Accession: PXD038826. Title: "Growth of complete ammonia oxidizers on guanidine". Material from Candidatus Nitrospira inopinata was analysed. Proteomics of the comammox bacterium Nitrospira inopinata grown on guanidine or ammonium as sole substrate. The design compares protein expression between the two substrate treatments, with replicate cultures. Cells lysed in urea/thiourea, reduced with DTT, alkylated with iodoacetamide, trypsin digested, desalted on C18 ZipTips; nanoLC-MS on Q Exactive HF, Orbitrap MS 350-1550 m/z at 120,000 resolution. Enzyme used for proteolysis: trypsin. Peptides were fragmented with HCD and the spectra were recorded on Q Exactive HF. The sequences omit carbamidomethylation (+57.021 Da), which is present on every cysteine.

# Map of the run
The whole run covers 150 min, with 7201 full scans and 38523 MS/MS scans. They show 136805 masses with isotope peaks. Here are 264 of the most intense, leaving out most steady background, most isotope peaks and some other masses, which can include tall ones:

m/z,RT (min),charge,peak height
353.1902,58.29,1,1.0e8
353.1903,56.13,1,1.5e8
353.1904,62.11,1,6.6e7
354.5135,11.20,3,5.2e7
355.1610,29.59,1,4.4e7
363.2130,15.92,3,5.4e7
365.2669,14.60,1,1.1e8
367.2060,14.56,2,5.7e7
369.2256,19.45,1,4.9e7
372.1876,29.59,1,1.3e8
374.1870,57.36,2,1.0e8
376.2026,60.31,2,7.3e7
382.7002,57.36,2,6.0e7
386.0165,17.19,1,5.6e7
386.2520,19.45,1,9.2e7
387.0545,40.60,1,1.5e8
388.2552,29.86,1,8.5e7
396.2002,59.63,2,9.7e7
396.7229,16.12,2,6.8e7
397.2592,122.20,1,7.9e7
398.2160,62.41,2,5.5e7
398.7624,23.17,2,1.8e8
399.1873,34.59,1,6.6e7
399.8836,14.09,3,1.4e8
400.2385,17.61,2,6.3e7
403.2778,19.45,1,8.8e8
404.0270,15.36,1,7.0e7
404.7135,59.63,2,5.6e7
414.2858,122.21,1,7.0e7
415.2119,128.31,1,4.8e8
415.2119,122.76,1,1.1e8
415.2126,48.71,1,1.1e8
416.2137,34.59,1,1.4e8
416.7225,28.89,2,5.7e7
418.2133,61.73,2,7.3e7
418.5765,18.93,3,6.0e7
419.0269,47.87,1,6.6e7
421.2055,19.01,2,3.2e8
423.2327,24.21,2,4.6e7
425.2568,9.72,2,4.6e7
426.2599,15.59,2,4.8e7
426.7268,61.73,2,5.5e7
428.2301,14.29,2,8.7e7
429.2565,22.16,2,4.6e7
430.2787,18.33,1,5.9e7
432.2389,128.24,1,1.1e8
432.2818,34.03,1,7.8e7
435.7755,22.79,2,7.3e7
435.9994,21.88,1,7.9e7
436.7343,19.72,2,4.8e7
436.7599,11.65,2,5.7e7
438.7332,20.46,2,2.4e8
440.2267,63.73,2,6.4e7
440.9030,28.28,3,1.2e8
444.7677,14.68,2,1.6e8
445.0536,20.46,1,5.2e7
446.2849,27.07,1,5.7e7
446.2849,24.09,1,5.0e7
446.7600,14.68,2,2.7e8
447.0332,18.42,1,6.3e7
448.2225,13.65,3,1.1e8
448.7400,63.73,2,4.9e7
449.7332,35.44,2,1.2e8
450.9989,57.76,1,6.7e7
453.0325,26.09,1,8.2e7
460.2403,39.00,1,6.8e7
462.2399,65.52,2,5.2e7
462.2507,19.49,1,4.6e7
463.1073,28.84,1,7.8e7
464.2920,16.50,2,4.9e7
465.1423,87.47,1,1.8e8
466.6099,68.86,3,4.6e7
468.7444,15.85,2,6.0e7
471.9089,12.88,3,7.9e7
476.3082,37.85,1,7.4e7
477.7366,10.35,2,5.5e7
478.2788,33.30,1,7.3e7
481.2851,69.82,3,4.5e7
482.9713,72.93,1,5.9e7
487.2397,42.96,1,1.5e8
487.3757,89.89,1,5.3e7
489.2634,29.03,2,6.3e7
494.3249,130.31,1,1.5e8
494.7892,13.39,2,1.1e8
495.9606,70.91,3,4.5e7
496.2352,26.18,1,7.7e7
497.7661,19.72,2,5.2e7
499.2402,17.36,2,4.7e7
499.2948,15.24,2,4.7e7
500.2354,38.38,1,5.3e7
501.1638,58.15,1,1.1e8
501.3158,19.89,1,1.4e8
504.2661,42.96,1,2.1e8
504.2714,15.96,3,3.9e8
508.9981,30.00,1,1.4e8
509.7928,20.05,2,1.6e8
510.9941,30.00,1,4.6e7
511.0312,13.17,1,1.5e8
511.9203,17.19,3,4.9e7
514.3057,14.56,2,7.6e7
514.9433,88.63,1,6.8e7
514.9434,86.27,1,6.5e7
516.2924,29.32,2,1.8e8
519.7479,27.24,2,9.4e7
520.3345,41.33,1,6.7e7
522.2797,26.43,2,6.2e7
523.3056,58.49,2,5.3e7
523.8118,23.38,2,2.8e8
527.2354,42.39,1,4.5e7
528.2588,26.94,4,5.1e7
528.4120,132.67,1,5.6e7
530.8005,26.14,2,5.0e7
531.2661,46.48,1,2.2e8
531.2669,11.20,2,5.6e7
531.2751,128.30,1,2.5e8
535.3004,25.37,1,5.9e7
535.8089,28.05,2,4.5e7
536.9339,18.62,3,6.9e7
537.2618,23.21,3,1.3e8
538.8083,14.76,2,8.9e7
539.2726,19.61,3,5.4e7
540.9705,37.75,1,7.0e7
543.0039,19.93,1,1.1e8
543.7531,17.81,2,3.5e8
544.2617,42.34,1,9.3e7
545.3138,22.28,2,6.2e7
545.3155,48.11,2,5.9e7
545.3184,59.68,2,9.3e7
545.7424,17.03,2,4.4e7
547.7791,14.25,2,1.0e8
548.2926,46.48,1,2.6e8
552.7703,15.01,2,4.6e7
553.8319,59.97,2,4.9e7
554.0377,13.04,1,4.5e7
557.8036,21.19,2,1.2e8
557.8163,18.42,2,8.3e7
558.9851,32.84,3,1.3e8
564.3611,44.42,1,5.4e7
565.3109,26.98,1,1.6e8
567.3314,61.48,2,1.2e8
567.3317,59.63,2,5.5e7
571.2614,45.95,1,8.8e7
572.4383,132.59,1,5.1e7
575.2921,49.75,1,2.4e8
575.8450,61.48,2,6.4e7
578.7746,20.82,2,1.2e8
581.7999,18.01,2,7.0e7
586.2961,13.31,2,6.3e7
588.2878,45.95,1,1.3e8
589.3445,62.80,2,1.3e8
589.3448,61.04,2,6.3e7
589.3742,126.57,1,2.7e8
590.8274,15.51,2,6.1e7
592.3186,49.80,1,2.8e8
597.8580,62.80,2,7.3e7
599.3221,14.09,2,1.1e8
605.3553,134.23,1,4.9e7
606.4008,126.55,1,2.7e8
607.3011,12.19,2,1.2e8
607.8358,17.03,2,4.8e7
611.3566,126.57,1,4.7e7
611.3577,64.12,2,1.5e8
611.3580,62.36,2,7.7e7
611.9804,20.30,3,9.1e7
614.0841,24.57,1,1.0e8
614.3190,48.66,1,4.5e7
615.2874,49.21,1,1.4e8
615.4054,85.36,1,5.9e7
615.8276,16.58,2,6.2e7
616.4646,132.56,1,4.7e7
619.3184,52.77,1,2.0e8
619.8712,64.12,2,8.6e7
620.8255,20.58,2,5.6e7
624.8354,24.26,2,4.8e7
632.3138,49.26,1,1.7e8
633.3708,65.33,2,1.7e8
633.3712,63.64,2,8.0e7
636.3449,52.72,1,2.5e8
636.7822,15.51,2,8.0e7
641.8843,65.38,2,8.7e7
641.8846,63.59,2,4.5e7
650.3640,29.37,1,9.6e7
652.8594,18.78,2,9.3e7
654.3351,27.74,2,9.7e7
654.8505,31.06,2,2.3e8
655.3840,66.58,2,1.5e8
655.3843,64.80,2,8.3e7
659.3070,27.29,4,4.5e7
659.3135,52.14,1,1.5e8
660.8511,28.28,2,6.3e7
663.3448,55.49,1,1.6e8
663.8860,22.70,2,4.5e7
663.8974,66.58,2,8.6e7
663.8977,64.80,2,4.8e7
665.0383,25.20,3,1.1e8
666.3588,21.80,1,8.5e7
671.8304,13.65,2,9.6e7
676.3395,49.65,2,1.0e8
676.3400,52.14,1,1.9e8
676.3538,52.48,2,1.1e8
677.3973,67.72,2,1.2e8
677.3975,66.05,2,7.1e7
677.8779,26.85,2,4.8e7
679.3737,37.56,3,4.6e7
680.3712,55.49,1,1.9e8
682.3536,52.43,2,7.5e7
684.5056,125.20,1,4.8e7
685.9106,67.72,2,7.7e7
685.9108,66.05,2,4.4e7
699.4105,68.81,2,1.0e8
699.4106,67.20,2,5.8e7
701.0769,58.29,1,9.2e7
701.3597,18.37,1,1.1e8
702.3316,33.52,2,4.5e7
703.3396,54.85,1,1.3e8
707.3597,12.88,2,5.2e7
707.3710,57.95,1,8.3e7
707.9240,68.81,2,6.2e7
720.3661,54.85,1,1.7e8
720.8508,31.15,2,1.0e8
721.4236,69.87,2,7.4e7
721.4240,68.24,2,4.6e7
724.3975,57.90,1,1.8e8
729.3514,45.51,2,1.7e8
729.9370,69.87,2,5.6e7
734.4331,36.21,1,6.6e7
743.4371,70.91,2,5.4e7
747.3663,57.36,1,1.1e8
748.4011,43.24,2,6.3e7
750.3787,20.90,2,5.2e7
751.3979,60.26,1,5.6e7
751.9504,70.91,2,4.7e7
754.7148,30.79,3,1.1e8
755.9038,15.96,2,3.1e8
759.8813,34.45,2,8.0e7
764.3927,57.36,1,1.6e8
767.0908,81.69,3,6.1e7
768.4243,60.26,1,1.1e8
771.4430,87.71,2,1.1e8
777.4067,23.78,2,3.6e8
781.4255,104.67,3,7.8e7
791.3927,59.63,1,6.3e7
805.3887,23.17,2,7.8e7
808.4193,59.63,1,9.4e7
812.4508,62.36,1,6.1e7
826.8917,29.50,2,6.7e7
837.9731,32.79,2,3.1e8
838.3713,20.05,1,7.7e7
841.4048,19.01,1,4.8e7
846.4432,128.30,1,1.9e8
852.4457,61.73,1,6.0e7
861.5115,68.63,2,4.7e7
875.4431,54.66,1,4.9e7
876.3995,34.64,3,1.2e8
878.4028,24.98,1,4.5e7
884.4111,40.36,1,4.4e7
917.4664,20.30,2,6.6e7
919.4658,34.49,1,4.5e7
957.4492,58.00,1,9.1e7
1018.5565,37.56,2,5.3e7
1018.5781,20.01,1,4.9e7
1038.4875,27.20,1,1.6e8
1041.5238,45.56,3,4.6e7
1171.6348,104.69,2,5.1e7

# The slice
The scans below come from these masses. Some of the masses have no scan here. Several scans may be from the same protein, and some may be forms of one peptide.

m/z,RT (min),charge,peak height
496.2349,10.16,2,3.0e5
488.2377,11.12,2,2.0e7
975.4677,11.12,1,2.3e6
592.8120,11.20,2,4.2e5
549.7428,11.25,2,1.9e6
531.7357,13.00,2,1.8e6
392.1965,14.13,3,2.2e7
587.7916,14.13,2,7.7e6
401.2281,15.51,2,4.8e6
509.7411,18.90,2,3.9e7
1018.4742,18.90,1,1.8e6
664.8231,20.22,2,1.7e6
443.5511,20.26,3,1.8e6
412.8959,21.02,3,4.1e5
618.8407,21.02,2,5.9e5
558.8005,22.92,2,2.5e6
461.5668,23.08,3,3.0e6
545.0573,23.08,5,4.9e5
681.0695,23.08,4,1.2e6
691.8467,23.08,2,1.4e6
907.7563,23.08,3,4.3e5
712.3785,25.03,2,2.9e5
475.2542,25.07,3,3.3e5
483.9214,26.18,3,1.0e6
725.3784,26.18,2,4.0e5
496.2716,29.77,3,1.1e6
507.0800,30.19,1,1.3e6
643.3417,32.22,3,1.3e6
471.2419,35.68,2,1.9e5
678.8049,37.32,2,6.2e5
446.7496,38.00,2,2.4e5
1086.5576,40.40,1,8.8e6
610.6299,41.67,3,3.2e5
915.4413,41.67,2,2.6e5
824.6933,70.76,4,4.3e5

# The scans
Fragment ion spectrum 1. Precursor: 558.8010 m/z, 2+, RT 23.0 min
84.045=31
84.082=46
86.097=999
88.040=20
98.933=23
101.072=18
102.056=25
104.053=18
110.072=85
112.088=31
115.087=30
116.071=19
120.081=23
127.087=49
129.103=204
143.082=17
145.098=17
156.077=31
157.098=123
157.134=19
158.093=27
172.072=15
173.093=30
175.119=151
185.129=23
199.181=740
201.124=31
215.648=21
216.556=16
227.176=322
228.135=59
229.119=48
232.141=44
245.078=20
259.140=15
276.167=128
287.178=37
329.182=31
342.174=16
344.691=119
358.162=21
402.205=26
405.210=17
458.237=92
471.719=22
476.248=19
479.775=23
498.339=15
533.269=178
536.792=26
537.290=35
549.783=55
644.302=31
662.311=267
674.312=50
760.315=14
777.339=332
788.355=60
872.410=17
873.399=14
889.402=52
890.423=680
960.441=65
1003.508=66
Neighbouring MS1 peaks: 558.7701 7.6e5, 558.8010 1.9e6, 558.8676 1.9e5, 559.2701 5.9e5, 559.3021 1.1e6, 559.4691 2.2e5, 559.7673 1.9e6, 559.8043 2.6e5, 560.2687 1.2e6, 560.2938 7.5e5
Annotated peaks: y1 175.12; y2 276.17; y3 405.21; y4 476.25; y5 533.27; y6 662.31; y7 777.34; y8 890.42; y9 1003.51; b2 227.18; y1-NH3 158.09; y2-NH3 259.14; y4-H2O 458.24; y6-H2O 644.30; y7-NH3 760.32; y8-H2O 872.41; y8-NH3 873.40; a2 199.18; internal LD-CO 201.12; internal LD 229.12; internal DE 245.08; internal LDE 358.16; imm. E-H2O 84.05; imm. L/I 86.10; imm. D 88.04; imm. E 102.06; imm. R-NH3 112.09
Suggested sequence: IILDEGAETR
Confidence: 99%
Also possible: none close

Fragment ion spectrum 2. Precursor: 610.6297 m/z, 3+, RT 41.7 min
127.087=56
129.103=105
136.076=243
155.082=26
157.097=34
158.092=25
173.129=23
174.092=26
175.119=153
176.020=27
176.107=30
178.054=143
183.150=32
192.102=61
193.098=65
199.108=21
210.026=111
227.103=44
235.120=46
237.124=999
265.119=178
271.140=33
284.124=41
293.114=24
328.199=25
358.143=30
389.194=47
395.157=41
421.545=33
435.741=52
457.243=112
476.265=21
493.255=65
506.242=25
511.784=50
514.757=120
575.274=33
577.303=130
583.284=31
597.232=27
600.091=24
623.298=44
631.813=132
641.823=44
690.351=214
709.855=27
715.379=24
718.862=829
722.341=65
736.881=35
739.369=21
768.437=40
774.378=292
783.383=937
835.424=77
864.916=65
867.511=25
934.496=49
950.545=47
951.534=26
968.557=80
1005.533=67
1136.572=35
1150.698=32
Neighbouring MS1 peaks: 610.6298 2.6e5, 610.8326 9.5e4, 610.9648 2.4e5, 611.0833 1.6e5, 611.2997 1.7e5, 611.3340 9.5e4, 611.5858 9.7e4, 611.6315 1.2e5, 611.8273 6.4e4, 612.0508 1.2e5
Annotated peaks: y1 175.12; y5 739.37; y7^2 476.27; y8^2 511.78; y9^2 577.30; y10^2 641.82; y11^2 690.35; y12^2 718.86; y13^2 783.38; y14^2 864.92; b2 265.12; y1-NH3 158.09; y4-NH3 575.27; y5-NH3 722.34; y6-NH3 835.42; y7-NH3 934.50; y8-NH3 1005.53; y9-NH3 1136.57; y12-H2O^2 709.86; y13-H2O^2 774.38; a2 237.12; internal GP-CO 127.09; internal GP 155.08; internal PE-CO 199.11; internal PE 227.10; internal EGP 284.12; internal YE 293.11; internal PEM 358.14; imm. Y 136.08
Suggested sequence: TYEGPEMAVLFTCRR
Confidence: 99%
Also possible: none close

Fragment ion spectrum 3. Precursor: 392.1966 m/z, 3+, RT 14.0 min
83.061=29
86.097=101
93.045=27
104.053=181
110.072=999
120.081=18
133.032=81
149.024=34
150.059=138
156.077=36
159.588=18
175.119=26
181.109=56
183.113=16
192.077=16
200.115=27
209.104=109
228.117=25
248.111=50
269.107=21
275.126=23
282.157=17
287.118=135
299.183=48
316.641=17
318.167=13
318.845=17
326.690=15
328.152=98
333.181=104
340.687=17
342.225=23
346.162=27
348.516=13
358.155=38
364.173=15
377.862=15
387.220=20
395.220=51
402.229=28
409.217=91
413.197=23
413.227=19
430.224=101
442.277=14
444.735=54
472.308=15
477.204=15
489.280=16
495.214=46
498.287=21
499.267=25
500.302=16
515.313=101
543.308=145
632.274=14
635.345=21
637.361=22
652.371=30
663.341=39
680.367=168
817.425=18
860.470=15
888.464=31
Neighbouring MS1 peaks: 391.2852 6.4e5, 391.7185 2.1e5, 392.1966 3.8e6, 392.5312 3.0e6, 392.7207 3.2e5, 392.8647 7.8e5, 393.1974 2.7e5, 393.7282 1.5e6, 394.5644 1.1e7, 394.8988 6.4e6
Annotated peaks: y1 150.06; y2 287.12; y3 358.16; y4 495.21; y4^2 248.11; y5 632.27; y5^2 316.64; b1 200.12; b2 299.18; b3 430.22; b4 543.31; b5 680.37; b5^2 340.69; b6 817.43; b6^2 409.22; b7 888.46; b7^2 444.74; y2-H2O 269.11; y4-H2O 477.20; b2-NH3 282.16; b3-NH3 413.20; b5-NH3 663.34; a3 402.23; a4 515.31; a5 652.37; a7 860.47; internal HA-CO 181.11; internal HA 209.10; internal HH 275.13; internal HHA 346.16; imm. L/I 86.10; imm. M 104.05; imm. H 110.07
Suggested sequence: [Carbamyl]-RVMLHHAHM
Confidence: 90%
Also possible: none close

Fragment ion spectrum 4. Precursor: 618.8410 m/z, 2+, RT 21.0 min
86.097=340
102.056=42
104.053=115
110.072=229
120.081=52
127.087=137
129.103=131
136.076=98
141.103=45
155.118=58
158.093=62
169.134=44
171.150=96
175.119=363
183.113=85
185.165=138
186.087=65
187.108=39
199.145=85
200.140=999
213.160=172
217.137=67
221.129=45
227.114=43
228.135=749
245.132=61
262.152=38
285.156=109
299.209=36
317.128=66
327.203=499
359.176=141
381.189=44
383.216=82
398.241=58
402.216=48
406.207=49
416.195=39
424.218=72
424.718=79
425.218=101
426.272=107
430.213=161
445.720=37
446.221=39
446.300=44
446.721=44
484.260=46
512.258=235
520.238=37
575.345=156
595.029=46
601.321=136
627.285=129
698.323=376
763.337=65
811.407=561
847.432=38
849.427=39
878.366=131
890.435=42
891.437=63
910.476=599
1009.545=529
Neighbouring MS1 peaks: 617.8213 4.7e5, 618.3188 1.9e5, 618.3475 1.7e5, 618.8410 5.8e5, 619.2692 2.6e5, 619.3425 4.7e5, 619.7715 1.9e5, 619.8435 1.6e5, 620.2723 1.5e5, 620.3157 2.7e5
Annotated peaks: y1 175.12; y3 383.22; y4 512.26; y5 627.29; y6 698.32; y7 811.41; y7^2 406.21; y8 910.48; y9 1009.55; b2 228.14; b3 327.20; b4 426.27; y1-NH3 158.09; a2 200.14; a3 299.21; internal VV-CO 171.15; internal IV-CO 185.17; internal VV 199.15; internal IV 213.16; imm. L/I 86.10; imm. E 102.06; imm. H 110.07
Suggested sequence: NIVVIADEAHR
Confidence: 99%
Also possible: none close

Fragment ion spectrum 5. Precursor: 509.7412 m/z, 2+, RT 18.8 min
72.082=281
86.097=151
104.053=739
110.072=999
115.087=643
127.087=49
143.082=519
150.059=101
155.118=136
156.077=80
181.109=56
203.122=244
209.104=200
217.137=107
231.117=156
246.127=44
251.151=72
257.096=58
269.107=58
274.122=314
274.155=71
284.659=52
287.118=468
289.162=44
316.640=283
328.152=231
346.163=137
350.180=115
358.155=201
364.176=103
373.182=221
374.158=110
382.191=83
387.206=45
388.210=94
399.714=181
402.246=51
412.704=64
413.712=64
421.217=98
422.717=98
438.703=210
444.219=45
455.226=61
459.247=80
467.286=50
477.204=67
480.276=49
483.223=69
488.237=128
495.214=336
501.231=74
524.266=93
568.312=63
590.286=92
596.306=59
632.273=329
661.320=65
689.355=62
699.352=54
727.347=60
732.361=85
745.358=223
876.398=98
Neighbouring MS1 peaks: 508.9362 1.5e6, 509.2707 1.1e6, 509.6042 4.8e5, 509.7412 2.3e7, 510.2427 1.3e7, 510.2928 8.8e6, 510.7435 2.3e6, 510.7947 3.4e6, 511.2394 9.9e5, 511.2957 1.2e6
Against scan 3, this peptide measures about 156.10 Da lighter. Recurring here: that scan's y1, y2, y3, y4, y5 and y5^2. Shifted by that mass: that scan's b2 to 143.08 (b1 here), b3 to 274.12 (b2 here), b4 to 387.21 (b3 here), b5 to 524.27 (b4 here), b6 to 661.32 (b5 here).
Annotated peaks: y1 150.06; y2 287.12; y3 358.16; y4 495.21; y5 632.27; y5^2 316.64; y6 745.36; y6^2 373.18; y7 876.40; y7^2 438.70; b1 143.08; b2 274.12; b3 387.21; b4 524.27; b5 661.32; b6 732.36; y2-H2O 269.11; y4-H2O 477.20; a1 115.09; a2 246.13; precursor-NH3^2 501.23; internal HA-CO 181.11; internal HA 209.10; internal LH 251.15; internal HHA 346.16; internal MLH 382.19; internal LHH 388.21; internal LHHA 459.25; internal HHAH 483.22; imm. V 72.08; imm. L/I 86.10; imm. M 104.05; imm. H 110.07
Suggested sequence: [Carbamyl]-VMLHHAHM
Confidence: 90%
Also possible: none close

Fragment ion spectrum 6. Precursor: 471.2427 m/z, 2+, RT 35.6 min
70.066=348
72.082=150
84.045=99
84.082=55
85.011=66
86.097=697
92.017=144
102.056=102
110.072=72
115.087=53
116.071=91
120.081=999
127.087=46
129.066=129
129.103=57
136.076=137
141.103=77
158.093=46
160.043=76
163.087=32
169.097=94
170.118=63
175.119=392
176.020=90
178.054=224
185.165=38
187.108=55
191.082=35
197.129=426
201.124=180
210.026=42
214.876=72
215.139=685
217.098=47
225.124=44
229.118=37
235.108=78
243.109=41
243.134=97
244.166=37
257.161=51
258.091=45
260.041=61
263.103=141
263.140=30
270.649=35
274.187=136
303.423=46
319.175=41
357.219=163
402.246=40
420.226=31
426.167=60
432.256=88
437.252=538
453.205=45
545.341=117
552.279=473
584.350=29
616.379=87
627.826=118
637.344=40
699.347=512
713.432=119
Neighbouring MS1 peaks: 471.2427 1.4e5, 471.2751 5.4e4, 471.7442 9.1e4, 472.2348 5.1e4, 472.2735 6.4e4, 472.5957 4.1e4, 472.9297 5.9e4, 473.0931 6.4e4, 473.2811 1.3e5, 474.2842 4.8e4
Annotated peaks: y1 175.12; y2 274.19; y3 437.25; y4 552.28; y5 699.35; b2 243.13; y1-NH3 158.09; y2-NH3 257.16; y3-NH3 420.23; b2-H2O 225.12; a1 102.06; a2 215.14; internal FD-CO 235.11; internal FD 263.10; internal YV 263.14; internal FDY 426.17; imm. V 72.08; imm. E-H2O 84.05; imm. L/I 86.10; imm. F 120.08; imm. Y 136.08
Suggested sequence: EIFDYVR
Confidence: 90%
Also possible: none close

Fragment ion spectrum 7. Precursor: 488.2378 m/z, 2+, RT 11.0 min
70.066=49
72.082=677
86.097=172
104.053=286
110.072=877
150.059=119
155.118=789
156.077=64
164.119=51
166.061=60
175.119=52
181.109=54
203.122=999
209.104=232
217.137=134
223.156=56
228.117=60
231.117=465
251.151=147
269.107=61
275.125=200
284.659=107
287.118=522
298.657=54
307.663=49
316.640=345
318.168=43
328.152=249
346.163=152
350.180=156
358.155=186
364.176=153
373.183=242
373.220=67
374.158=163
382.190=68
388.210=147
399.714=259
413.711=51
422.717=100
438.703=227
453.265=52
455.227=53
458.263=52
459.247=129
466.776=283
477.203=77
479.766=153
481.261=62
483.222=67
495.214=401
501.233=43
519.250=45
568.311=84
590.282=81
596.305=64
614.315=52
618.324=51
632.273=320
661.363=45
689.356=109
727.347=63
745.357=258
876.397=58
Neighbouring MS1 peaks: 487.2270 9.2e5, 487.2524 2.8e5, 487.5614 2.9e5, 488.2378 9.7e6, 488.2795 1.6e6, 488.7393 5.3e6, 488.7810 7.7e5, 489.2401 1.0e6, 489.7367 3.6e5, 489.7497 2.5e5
Relative to scan 5, the neutral mass is about 43.01 Da lighter. The peaks in common include scan 5's y3, y4, y5, y5^2, y6, y6^2, y7 and y7^2. Moved by the same mass: that scan's b2 to 231.12, b4 to 481.26, b5 to 618.32, b6 to 689.36.
Annotated peaks: y1 150.06; y2 287.12; y3 358.16; y4 495.21; y5 632.27; y5^2 316.64; y6 745.36; y6^2 373.18; y7 876.40; y7^2 438.70; b2 231.12; b4 481.26; b5 618.32; b6 689.36; b7^2 413.71; y2-H2O 269.11; y4-H2O 477.20; a2 203.12; a4 453.27; a6 661.36; internal HA-CO 181.11; internal HA 209.10; internal LH-CO 223.16; internal LH 251.15; internal HH 275.13; internal HHA 346.16; internal MLH 382.19; internal LHH 388.21; internal LHHA 459.25; internal HHAH 483.22; internal MLHH 519.25; imm. V 72.08; imm. L/I 86.10; imm. M 104.05; imm. H 110.07
Suggested sequence: VMLHHAHM
Confidence: 99%
Also possible: none close

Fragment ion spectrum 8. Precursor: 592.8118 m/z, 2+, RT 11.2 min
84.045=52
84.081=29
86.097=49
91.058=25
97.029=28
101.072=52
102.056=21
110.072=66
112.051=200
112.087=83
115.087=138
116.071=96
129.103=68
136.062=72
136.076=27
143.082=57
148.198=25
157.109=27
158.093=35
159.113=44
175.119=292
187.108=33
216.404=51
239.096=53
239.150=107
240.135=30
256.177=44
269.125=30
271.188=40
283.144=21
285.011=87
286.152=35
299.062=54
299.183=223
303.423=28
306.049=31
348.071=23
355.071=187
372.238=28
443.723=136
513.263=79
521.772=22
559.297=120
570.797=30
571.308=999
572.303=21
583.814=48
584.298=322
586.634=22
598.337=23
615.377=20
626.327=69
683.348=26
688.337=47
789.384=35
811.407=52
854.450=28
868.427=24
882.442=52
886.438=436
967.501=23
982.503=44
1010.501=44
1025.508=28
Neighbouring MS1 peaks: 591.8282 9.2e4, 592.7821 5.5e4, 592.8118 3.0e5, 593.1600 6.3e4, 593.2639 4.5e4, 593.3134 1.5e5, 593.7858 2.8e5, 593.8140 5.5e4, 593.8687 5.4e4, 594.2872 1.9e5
Annotated peaks: y1 175.12; y5 559.30; y6 688.34; y7 789.38; y8 886.44; y8^2 443.72; y9^2 521.77; b1 143.08; b2 299.18; b5 626.33; b6 683.35; b7 811.41; b8 882.44; b9 1010.50; y1-H2O 157.11; y1-NH3 158.09; y2-NH3 286.15; y8-H2O 868.43; y9-NH3 1025.51; y9-NH3^2 513.26; a1 115.09; a2 271.19; a8 854.45; a9 982.50; precursor-NH3^2 584.30; imm. E-H2O 84.05; imm. Q 101.07; imm. E 102.06; imm. R-NH3 112.09
Suggested sequence: [Carbamyl]-VRPTEGQAQR
Confidence: 80%
Also possible: none close

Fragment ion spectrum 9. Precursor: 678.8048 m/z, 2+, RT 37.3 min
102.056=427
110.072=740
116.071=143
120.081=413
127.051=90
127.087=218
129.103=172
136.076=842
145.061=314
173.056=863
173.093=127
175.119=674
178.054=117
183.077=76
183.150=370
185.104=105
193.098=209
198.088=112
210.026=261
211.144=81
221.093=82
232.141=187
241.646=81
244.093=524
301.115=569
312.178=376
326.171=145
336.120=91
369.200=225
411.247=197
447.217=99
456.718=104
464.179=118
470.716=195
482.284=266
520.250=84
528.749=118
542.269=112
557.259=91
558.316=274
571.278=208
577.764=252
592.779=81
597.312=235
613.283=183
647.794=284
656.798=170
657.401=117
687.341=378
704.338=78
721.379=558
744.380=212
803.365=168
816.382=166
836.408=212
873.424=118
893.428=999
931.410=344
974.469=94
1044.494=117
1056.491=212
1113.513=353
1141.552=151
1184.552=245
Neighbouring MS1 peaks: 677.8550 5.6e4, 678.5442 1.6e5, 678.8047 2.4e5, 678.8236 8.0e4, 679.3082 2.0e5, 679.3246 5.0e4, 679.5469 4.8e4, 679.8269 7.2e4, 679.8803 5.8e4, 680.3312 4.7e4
Annotated peaks: y1 175.12; y2 312.18; y3 411.25; y4 558.32; y5 721.38; y6 836.41; y7 893.43; y7^2 447.22; y8 1056.49; y8^2 528.75; y9 1113.51; y9^2 557.26; y10 1184.55; y10^2 592.78; b1 173.06; b2 244.09; b3 301.12; b4 464.18; a1 145.06; internal GY-CO 193.10; internal GY 221.09; internal YGD 336.12; imm. E 102.06; imm. H 110.07; imm. F 120.08; imm. Y 136.08
Suggested sequence: [Carbamyl]-EAGYGDYFVHR
Confidence: 90%
Also possible: none close

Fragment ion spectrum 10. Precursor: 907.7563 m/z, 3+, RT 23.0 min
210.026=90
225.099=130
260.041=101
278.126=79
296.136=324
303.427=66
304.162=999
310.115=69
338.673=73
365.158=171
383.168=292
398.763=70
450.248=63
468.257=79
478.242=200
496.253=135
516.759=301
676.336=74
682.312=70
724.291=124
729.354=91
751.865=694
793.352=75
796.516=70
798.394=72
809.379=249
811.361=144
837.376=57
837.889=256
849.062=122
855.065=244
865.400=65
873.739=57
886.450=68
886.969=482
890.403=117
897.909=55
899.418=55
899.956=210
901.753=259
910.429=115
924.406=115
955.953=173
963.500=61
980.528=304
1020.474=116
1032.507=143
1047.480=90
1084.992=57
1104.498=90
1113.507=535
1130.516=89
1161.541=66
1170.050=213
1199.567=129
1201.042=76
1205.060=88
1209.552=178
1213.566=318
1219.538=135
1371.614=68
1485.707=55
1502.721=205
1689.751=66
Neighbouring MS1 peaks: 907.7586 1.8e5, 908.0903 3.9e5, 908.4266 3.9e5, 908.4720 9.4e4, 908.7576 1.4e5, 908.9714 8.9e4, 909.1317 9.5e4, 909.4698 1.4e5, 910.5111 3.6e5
Annotated peaks: y2 304.16; y5 676.34; y5^2 338.67; y8 1032.51; y8^2 516.76; y13 1502.72; y13^2 751.87; y14^2 809.38; y15^2 837.89; y17^2 955.95; y18^2 1020.47; y19^2 1084.99; y20^2 1113.51; y21^2 1170.05; y22^2 1213.57; y23^3 855.07; b3 296.14; b4 383.17; b5 496.25; b7 682.31; b8 811.36; b9 910.43; b10 1047.48; b12 1219.54; b17 1689.75; b23^2 1209.55; y9-NH3 1130.52; y13-NH3 1485.71; y16-NH3^2 897.91; y21-NH3^2 1161.54; y22-NH3^2 1205.06; b3-H2O 278.13; b4-H2O 365.16; b5-H2O 478.24; b8-H2O 793.35; b23-NH3^2 1201.04; a5 468.26; precursor-H2O^3 901.75; internal HS 225.10; internal HGN[Deamidated] 310.12
Suggested sequence: TGHSIGEEVHGN[Deamidated]GANIDNLETRDER
Confidence: 99%
Also possible: none close

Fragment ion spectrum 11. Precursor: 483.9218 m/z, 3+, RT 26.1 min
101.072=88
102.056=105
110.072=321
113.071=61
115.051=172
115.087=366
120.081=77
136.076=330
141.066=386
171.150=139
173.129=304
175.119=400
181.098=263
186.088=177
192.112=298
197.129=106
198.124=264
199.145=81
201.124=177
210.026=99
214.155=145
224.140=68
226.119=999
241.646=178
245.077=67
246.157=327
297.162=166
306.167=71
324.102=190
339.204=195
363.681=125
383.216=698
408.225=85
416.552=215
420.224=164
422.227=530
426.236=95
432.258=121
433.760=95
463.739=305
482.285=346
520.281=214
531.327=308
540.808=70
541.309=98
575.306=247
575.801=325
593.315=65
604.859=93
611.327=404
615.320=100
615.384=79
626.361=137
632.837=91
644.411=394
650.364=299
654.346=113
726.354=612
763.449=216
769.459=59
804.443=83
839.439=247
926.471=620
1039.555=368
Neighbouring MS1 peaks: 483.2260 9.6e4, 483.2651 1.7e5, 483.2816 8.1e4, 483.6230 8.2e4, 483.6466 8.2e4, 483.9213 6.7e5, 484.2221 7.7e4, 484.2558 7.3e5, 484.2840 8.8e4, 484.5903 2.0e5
Annotated peaks: y1 175.12; y2 246.16; y3 383.22; y3^2 192.11; y4 482.29; y4^2 241.65; y5 611.33; y5^2 306.17; y6 726.35; y6^2 363.68; y7^2 420.22; y8 926.47; y8^2 463.74; y9 1039.56; y9^2 520.28; y11^2 632.84; y11^3 422.23; b2 115.05; b3 186.09; y5-H2O^2 297.16; y10-H2O^2 575.31; y10-NH3^2 575.80; internal LS-CO 173.13; internal PQ-CO 198.12; internal LS 201.12; internal PQ 226.12; internal DE 245.08; internal PQL 339.20; internal PQLS 426.24; internal PQLSLD 654.35; imm. Q 101.07; imm. E 102.06; imm. H 110.07
Suggested sequence: GGAPQLSLDEVHAR
Confidence: 99%
Also possible: none close

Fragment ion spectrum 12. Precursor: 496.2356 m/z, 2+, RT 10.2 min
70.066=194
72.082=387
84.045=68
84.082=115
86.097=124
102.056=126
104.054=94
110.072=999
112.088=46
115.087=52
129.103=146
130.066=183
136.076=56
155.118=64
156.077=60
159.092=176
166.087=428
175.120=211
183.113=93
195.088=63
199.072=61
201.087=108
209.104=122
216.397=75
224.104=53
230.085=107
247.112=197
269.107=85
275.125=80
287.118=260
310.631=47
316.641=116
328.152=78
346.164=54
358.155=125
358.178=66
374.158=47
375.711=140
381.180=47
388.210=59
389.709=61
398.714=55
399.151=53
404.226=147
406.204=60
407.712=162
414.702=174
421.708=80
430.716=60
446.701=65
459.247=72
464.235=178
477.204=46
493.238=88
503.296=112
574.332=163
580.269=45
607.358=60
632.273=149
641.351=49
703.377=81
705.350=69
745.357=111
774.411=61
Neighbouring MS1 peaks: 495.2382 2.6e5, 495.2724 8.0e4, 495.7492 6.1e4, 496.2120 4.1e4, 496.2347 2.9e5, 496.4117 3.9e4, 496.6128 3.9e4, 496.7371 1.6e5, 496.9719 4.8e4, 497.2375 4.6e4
Compared with scan 7, this peptide measures about 16.00 Da heavier. Shared peaks include that scan's y2, y3, y5, y5^2 and y6. Moved by the same mass, divided by the ion's charge: scan 7's b2 to 247.11, b6 to 705.35, b7^2 to 421.71, y7^2 to 446.70.
Annotated peaks: y2 287.12; y3 358.16; y5 632.27; y5^2 316.64; y6 745.36; y7^2 446.70; b2 247.11; b6 705.35; b7^2 421.71; y2-H2O 269.11; y4-H2O 477.20; y7-CH4SO^2 414.70; b2-CH4SO 183.11; b6-CH4SO 641.35; precursor-CH4SO^2 464.24; internal HHA 346.16; internal LHH 388.21; internal LHHA 459.25; imm. V 72.08; imm. L/I 86.10; imm. M 104.05; imm. H 110.07
Suggested sequence: VM[Oxidation]LHHAHM
Confidence: 99%
Also possible: none close

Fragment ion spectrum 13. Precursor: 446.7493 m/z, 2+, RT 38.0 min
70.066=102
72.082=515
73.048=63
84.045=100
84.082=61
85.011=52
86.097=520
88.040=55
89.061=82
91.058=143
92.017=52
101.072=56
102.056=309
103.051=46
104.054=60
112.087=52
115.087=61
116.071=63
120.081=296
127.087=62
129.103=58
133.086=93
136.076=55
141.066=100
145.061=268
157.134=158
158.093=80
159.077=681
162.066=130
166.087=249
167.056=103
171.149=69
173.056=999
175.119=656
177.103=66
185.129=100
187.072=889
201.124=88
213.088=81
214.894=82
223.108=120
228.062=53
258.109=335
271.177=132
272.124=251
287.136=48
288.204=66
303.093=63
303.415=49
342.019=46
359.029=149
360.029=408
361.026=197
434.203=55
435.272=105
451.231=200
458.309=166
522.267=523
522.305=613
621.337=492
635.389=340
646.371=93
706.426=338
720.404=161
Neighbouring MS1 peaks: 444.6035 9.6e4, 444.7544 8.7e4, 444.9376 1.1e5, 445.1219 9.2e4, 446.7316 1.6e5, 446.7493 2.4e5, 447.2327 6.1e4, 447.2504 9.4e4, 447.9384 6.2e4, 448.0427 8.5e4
Annotated peaks: y1 175.12; y2 288.20; y3 435.27; y4 522.31; y5 635.39; y6 706.43; b2 187.07; b3 258.11; y1-NH3 158.09; y2-NH3 271.18; a1 88.04; a2 159.08; internal AL-CO 157.13; internal AL 185.13; internal LS 201.12; imm. L/I 86.10; imm. R-NH3 112.09; imm. F 120.08
Suggested sequence: DAALSFIR
Confidence: 99%
Also possible: none close

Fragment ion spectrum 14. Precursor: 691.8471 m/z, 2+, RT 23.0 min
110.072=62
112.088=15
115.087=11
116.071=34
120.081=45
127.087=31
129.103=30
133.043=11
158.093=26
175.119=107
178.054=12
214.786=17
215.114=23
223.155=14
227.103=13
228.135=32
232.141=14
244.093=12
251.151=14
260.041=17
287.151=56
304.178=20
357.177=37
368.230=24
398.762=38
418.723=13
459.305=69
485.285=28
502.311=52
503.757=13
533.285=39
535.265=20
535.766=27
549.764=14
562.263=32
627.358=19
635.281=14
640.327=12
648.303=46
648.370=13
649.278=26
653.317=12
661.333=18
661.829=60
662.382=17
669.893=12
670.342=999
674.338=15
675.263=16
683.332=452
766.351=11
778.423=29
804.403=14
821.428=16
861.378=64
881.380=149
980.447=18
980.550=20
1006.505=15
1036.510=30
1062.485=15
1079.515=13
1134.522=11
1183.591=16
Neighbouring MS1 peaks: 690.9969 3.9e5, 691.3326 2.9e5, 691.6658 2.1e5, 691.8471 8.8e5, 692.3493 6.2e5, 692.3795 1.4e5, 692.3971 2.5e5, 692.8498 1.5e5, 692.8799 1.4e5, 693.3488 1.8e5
Annotated peaks: y1 175.12; y2 232.14; y4 502.31; y7 821.43; y9 1079.52; b2 304.18; b4 562.26; b6 766.35; b7 881.38; b8 980.45; y1-NH3 158.09; y2-NH3 215.11; y4-NH3 485.29; y7-NH3 804.40; y9-NH3 1062.49; b2-NH3 287.15; b9-NH3 1134.52; precursor-NH3^2 683.33; imm. R-NH3 112.09; imm. F 120.08
Suggested sequence: FREEGFDVK[Carbamyl]GR
Confidence: 90%
Also possible: none close

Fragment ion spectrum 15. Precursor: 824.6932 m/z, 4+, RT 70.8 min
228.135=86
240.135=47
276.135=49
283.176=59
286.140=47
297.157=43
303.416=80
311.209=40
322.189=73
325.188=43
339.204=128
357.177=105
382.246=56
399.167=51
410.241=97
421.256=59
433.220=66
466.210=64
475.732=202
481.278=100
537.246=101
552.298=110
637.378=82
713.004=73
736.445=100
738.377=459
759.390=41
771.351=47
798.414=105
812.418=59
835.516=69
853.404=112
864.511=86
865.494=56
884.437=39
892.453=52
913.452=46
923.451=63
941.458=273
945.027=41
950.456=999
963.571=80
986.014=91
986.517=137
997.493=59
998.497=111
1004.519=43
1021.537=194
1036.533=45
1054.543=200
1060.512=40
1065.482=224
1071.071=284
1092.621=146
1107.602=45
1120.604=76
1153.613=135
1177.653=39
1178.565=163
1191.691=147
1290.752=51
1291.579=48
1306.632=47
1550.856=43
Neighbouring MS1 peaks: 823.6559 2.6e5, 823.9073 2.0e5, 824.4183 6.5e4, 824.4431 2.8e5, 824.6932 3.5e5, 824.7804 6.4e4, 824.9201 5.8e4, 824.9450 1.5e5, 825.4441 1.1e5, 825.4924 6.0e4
Annotated peaks: y2 322.19; y3 421.26; y4 552.30; y5 738.38; y6 853.40; y7 950.46; y7^2 475.73; y8 1065.48; y9 1178.57; y10 1306.63; y16^2 986.01; y17^2 1021.54; y18^2 1071.07; y19^2 1120.60; b4 339.20; b5 410.24; b6 481.28; b9 812.42; b10 941.46; b11 1054.54; b12 1153.61; b16 1550.86; b19^2 945.03; b10-H2O 923.45; b11-H2O 1036.53; a4 311.21; a5 382.25; internal QV 228.14; internal PAA 240.14; internal GPAA 297.16; internal QLD 357.18; internal PDW 399.17; y16^2 iso1 986.52
Suggested sequence: LGPAAATTEELVVAARPLQVQLDPDWMVFR with an M+2 precursor
Confidence: 99%
Also possible: none close

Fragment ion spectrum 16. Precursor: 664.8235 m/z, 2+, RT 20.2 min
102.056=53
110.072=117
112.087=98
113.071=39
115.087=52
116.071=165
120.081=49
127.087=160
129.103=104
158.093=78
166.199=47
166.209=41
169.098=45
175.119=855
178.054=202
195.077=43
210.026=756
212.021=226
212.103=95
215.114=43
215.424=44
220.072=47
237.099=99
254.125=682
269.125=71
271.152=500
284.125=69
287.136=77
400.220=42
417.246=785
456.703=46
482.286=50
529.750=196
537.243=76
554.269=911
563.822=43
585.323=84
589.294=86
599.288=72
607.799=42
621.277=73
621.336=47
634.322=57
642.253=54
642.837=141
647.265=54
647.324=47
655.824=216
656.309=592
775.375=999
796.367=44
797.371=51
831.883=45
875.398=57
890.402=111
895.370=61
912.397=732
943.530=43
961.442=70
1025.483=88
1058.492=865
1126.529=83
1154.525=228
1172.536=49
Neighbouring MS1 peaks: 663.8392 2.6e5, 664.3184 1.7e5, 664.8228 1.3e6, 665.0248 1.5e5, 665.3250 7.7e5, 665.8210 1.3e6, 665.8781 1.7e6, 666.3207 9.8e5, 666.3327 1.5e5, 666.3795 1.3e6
Annotated peaks: y1 175.12; y3 417.25; y5 589.29; y6 775.38; y7 890.40; y8 961.44; y9 1058.49; y9^2 529.75; y10^2 607.80; b2 271.15; b5 554.27; b7 797.37; b8 912.40; b8^2 456.70; b9 1025.48; b10 1154.53; y1-NH3 158.09; y2-NH3 287.14; y3-NH3 400.22; y10-NH3^2 599.29; b2-NH3 254.13; b5-NH3 537.24; b5-NH3^2 269.13; b8-NH3 895.37; a10 1126.53; precursor-NH3^2 656.31; internal PA 169.10; internal PAD 284.13; internal PADWGD 642.25; imm. E 102.06; imm. R-NH3 112.09
Suggested sequence: NRPADWGDIER
Confidence: 99%
Also possible: none close

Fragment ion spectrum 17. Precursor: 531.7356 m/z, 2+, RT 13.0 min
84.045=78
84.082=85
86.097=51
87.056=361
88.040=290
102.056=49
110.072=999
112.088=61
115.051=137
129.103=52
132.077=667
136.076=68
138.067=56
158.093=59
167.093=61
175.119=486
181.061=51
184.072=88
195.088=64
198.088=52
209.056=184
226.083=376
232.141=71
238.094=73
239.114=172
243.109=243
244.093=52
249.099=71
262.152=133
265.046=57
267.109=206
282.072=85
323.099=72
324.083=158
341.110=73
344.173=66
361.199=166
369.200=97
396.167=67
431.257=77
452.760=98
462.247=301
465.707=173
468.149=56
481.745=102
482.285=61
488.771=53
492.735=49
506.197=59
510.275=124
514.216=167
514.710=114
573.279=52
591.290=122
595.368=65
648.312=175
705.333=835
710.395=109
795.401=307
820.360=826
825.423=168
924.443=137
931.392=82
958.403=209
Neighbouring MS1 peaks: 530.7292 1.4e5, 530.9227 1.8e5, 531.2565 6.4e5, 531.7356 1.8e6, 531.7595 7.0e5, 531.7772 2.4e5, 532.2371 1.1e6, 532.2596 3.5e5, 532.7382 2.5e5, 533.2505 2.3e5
Annotated peaks: y1 175.12; y2 361.20; y3 462.25; y4 591.29; y5 648.31; y6 705.33; y7 820.36; b2 243.11; y1-NH3 158.09; y2-NH3 344.17; y4-H2O 573.28; y8-NH3 931.39; y8-H2O^2 465.71; b2-NH3 226.08; b3-NH3 341.11; a1 87.06; internal GG 115.05; internal QD 244.09; imm. E-H2O 84.05; imm. D 88.04; imm. E 102.06; imm. R-NH3 112.09
Suggested sequence: NQDGGETWR
Confidence: 99%
Also possible: none close

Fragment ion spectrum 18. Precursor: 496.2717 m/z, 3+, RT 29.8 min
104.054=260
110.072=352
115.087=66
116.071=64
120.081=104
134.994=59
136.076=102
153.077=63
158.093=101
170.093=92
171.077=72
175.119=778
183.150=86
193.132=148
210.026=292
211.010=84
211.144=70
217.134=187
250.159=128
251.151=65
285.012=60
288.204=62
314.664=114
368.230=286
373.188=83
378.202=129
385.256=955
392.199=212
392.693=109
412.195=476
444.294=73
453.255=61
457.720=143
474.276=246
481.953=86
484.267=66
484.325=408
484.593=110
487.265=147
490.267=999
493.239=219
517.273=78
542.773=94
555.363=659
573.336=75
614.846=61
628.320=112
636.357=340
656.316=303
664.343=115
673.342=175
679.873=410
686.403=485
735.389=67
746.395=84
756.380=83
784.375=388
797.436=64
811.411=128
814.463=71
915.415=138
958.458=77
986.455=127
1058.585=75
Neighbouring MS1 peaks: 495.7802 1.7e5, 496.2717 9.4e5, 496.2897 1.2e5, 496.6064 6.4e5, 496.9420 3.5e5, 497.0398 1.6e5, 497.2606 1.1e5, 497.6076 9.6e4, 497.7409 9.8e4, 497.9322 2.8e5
Annotated peaks: y1 175.12; y2 288.20; y3 385.26; y3^2 193.13; y4 484.33; y5 555.36; y6 686.40; y7 814.46; y9 1058.59; y11^2 636.36; y12^2 679.87; b6 673.34; y1-NH3 158.09; y3-NH3 368.23; y7-NH3 797.44; b4-NH3 412.20; b6-NH3 656.32; b7-NH3 784.38; b7-H2O^2 392.20; b7-NH3^2 392.69; b8-NH3 915.42; b8-H2O^2 457.72; b9-NH3 986.46; b9-H2O^2 493.24; b10-H2O^2 542.77; precursor-H2O^3 490.27; internal PL-CO 183.15; internal PL 211.14; internal PFQ 373.19; imm. M 104.05; imm. F 120.08
Suggested sequence: QSGRPFQMAVPLR
Confidence: 99%
Also possible: none close

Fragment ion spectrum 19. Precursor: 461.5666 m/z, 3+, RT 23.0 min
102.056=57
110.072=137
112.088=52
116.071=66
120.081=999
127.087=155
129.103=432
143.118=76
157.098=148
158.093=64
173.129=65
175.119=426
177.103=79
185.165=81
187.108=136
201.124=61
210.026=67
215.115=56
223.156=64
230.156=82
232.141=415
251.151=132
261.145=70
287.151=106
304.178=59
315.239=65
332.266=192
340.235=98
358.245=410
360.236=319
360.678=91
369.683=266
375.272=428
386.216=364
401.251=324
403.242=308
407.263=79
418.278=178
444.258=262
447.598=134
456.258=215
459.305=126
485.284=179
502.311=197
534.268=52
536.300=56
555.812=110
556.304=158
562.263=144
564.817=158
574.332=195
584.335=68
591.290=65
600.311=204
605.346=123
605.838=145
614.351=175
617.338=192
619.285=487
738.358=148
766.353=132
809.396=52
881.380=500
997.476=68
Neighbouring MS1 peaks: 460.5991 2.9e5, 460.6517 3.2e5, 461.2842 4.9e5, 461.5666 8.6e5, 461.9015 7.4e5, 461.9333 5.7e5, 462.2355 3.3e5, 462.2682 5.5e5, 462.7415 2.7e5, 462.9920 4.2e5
Same neutral mass as scan 14, at another charge and at about the same time. Shared peaks include scan 14's b2, b4, b6, b7, y1, y2 and y4.
Annotated peaks: y1 175.12; y2 232.14; y3 403.24; y4 502.31; y5 617.34; b2 304.18; b4 562.26; b5 619.29; b6 766.35; b7 881.38; y1-NH3 158.09; y2-NH3 215.12; y3-NH3 386.22; y4-NH3 485.28; y5-NH3 600.31; b2-NH3 287.15; a4 534.27; a5 591.29; a6 738.36; imm. E 102.06; imm. R-NH3 112.09; imm. F 120.08
Suggested sequence: FREEGFDVK[Carbamyl]GR
Confidence: 90%
Also possible: none close

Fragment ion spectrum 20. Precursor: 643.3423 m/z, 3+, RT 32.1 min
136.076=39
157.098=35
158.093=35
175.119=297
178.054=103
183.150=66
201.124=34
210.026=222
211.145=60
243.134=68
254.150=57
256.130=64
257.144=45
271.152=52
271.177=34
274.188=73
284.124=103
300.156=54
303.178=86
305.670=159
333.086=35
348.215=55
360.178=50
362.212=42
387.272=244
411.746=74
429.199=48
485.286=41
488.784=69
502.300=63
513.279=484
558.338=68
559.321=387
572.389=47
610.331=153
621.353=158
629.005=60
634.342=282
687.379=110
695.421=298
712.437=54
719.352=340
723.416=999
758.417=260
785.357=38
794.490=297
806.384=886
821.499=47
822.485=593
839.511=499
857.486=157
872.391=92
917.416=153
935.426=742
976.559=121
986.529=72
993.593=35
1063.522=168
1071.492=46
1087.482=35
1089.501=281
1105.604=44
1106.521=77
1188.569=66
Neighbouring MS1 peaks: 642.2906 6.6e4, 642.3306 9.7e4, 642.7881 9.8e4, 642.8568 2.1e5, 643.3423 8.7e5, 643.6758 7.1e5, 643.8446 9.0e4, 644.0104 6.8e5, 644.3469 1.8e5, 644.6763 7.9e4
Annotated peaks: y1 175.12; y2 274.19; y3 387.27; y4 502.30; y5 559.32; y6 719.35; y6^2 360.18; y7 806.38; y8 935.43; y9 1106.52; b2 271.15; b4 513.28; b4^2 257.14; b5 610.33; b5^2 305.67; b6 723.42; b6^2 362.21; b7 822.49; b7^2 411.75; b8 993.59; y1-NH3 158.09; y8-H2O 917.42; y9-NH3 1089.50; y10-NH3 1188.57; b8-NH3 976.56; b8-NH3^2 488.78; b9-NH3 1105.60; a4 485.29; a6 695.42; a7 794.49; internal PL-CO 183.15; internal PL 211.15; internal IE 243.13; internal VK[Carbamyl] 271.18; internal CGD 333.09
Suggested sequence: NRIEPLVK[Carbamyl]ESCGDLVR
Confidence: 90%
Also possible: none close

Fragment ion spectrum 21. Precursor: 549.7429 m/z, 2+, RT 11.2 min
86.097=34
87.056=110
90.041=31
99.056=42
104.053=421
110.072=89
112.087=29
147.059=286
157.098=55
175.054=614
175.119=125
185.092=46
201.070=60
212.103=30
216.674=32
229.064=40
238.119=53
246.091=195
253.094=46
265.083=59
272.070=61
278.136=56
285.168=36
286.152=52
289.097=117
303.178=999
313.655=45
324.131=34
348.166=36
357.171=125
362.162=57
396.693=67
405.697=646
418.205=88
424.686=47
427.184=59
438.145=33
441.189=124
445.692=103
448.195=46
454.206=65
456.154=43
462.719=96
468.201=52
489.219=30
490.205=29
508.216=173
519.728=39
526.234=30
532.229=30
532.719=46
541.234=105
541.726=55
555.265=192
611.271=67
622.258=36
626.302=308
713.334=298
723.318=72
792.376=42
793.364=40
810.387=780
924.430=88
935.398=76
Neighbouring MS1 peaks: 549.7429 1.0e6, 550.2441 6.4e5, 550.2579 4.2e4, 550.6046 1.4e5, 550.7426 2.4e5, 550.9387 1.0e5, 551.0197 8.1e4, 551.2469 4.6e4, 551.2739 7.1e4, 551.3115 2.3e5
Annotated peaks: y1 175.12; y2 303.18; y3 418.21; y4 555.27; y4^2 278.14; y5 626.30; y5^2 313.66; y6 713.33; y6^2 357.17; y7 810.39; y7^2 405.70; y8 924.43; y8^2 462.72; b1 175.05; b2 289.10; y2-H2O 285.17; y2-NH3 286.15; y6-H2O^2 348.17; y7-H2O 792.38; y7-NH3 793.36; y7-H2O^2 396.69; y8-NH3^2 454.21; b2-NH3 272.07; b4-NH3 456.15; a1 147.06; precursor-NH3^2 541.23; internal PS-CO 157.10; internal PS 185.09; internal NP 212.10; internal HD 253.09; internal AHD 324.13; internal PSAHD 508.22; imm. N 87.06; imm. M 104.05; imm. H 110.07; imm. R-NH3 112.09
Suggested sequence: [Carbamyl]-MNPSAHDQR
Confidence: 90%
Also possible: none close

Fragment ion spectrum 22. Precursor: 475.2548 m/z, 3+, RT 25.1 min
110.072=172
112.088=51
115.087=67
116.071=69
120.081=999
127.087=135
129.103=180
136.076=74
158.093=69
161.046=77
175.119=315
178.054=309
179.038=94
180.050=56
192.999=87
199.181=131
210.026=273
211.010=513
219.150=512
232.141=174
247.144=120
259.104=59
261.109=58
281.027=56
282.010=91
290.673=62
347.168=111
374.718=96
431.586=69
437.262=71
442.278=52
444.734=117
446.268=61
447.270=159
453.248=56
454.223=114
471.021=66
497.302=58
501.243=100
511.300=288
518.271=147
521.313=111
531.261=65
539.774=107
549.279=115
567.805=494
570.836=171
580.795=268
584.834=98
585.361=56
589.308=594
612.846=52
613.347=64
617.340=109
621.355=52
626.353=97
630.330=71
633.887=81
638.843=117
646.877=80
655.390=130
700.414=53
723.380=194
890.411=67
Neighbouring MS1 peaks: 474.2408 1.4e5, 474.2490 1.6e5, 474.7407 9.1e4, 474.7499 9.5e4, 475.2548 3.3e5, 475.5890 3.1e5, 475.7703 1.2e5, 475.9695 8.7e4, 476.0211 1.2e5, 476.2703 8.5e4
Annotated peaks: y1 175.12; y4 549.28; y7^2 454.22; y8^2 539.77; y9^2 589.31; y10^2 638.84; b2 247.14; y1-NH3 158.09; y7-NH3 890.41; y9-NH3^2 580.80; y10-NH3^2 630.33; a2 219.15; imm. R-NH3 112.09; imm. F 120.08
Suggested sequence: FVVK[Carbamyl]SRDWTSR
Confidence: 85%
Also possible: none close

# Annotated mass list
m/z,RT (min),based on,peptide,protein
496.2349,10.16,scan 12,VM[Oxidation]LHHAHM,"Putative ABC-type transport system, ATPase and permease component (A0A0S4KQ57)"
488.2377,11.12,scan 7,VMLHHAHM,"Putative ABC-type transport system, ATPase and permease component (A0A0S4KQ57)"
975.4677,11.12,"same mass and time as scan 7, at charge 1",VMLHHAHM,"Putative ABC-type transport system, ATPase and permease component (A0A0S4KQ57)"
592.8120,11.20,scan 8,[Carbamyl]-VRPTEGQAQR (uncertain),"Type I restriction enzyme endonuclease subunit (A0A0S4KTY4), if the peptide is right"
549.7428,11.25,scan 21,[Carbamyl]-MNPSAHDQR,Peptidase M24 (A0A0S4KSD3)
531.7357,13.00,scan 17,NQDGGETWR,Putative Peptidase M (A0A0S4KS37)
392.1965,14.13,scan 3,[Carbamyl]-RVMLHHAHM,"Putative ABC-type transport system, ATPase and permease component (A0A0S4KQ57)"
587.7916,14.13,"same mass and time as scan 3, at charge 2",[Carbamyl]-RVMLHHAHM,"Putative ABC-type transport system, ATPase and permease component (A0A0S4KQ57)"
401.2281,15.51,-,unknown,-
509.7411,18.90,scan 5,[Carbamyl]-VMLHHAHM,"Putative ABC-type transport system, ATPase and permease component (A0A0S4KQ57)"
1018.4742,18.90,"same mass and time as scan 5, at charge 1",[Carbamyl]-VMLHHAHM,"Putative ABC-type transport system, ATPase and permease component (A0A0S4KQ57)"
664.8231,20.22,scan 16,NRPADWGDIER,Putative Peptidase M (A0A0S4KS37)
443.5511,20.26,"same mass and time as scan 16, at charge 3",NRPADWGDIER,Putative Peptidase M (A0A0S4KS37)
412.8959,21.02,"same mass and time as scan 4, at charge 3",NIVVIADEAHR,Type I restriction enzyme endonuclease subunit (A0A0S4KTY4)
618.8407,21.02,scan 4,NIVVIADEAHR,Type I restriction enzyme endonuclease subunit (A0A0S4KTY4)
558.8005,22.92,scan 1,IILDEGAETR,Putative Peptidase M (A0A0S4KS37)
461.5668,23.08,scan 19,FREEGFDVK[Carbamyl]GR,Putative Peptidase M (A0A0S4KS37)
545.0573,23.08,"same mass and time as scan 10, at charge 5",TGHSIGEEVHGN[Deamidated]GANIDNLETRDER,Peptidase M24 (A0A0S4KSD3)
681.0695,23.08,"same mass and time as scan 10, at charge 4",TGHSIGEEVHGN[Deamidated]GANIDNLETRDER,Peptidase M24 (A0A0S4KSD3)
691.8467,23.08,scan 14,FREEGFDVK[Carbamyl]GR,Putative Peptidase M (A0A0S4KS37)
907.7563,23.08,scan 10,TGHSIGEEVHGN[Deamidated]GANIDNLETRDER,Peptidase M24 (A0A0S4KSD3)
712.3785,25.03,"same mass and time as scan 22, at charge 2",FVVK[Carbamyl]SRDWTSR,Putative Peptidase M (A0A0S4KS37)
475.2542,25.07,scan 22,FVVK[Carbamyl]SRDWTSR,Putative Peptidase M (A0A0S4KS37)
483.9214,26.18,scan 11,GGAPQLSLDEVHAR,Putative Peptidase M (A0A0S4KS37)
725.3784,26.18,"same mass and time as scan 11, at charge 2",GGAPQLSLDEVHAR,Putative Peptidase M (A0A0S4KS37)
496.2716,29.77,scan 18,QSGRPFQMAVPLR,Putative Peptidase M (A0A0S4KS37)
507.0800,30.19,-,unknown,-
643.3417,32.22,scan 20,NRIEPLVK[Carbamyl]ESCGDLVR,Putative Peptidase M (A0A0S4KS37)
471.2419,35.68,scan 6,EIFDYVR,Peptidase M24 (A0A0S4KSD3)
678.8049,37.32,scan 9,[Carbamyl]-EAGYGDYFVHR,Peptidase M24 (A0A0S4KSD3)
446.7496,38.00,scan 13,DAALSFIR,Peptidase M24 (A0A0S4KSD3)
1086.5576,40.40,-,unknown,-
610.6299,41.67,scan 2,TYEGPEMAVLFTCRR,Putative Peptidase M (A0A0S4KS37)
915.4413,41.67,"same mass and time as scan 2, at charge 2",TYEGPEMAVLFTCRR,Putative Peptidase M (A0A0S4KS37)
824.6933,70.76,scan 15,LGPAAATTEELVVAARPLQVQLDPDWMVFR with an M+2 precursor,Putative Peptidase M (A0A0S4KS37)

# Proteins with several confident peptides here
- Scans 1, 2, 11, 14, 15, 16, 17, 18, 19, 20 and 22: 10 peptides of Putative Peptidase M (NITINOP_1162, A0A0S4KS37, Candidatus Nitrospira). These scans cover residues 267-277, 472-482, 503-516, 520-528, 535-557, 561-590 and 669-710 of its 773 residues.
- Scans 3, 5, 7 and 12: 2 peptides of Putative ABC-type transport system, ATPase and permease component (NITINOP_0489, A0A0S4KQ57, Candidatus Nitrospira). These scans cover residues 550-558 of its 558 residues.
- Scans 6, 9, 10, 13 and 21: 5 peptides of Peptidase M24 (NITINOP_1087, A0A0S4KSD3, Candidatus Nitrospira). These scans cover residues 1-9, 274-280, 284-291 and 315-350 of its 400 residues.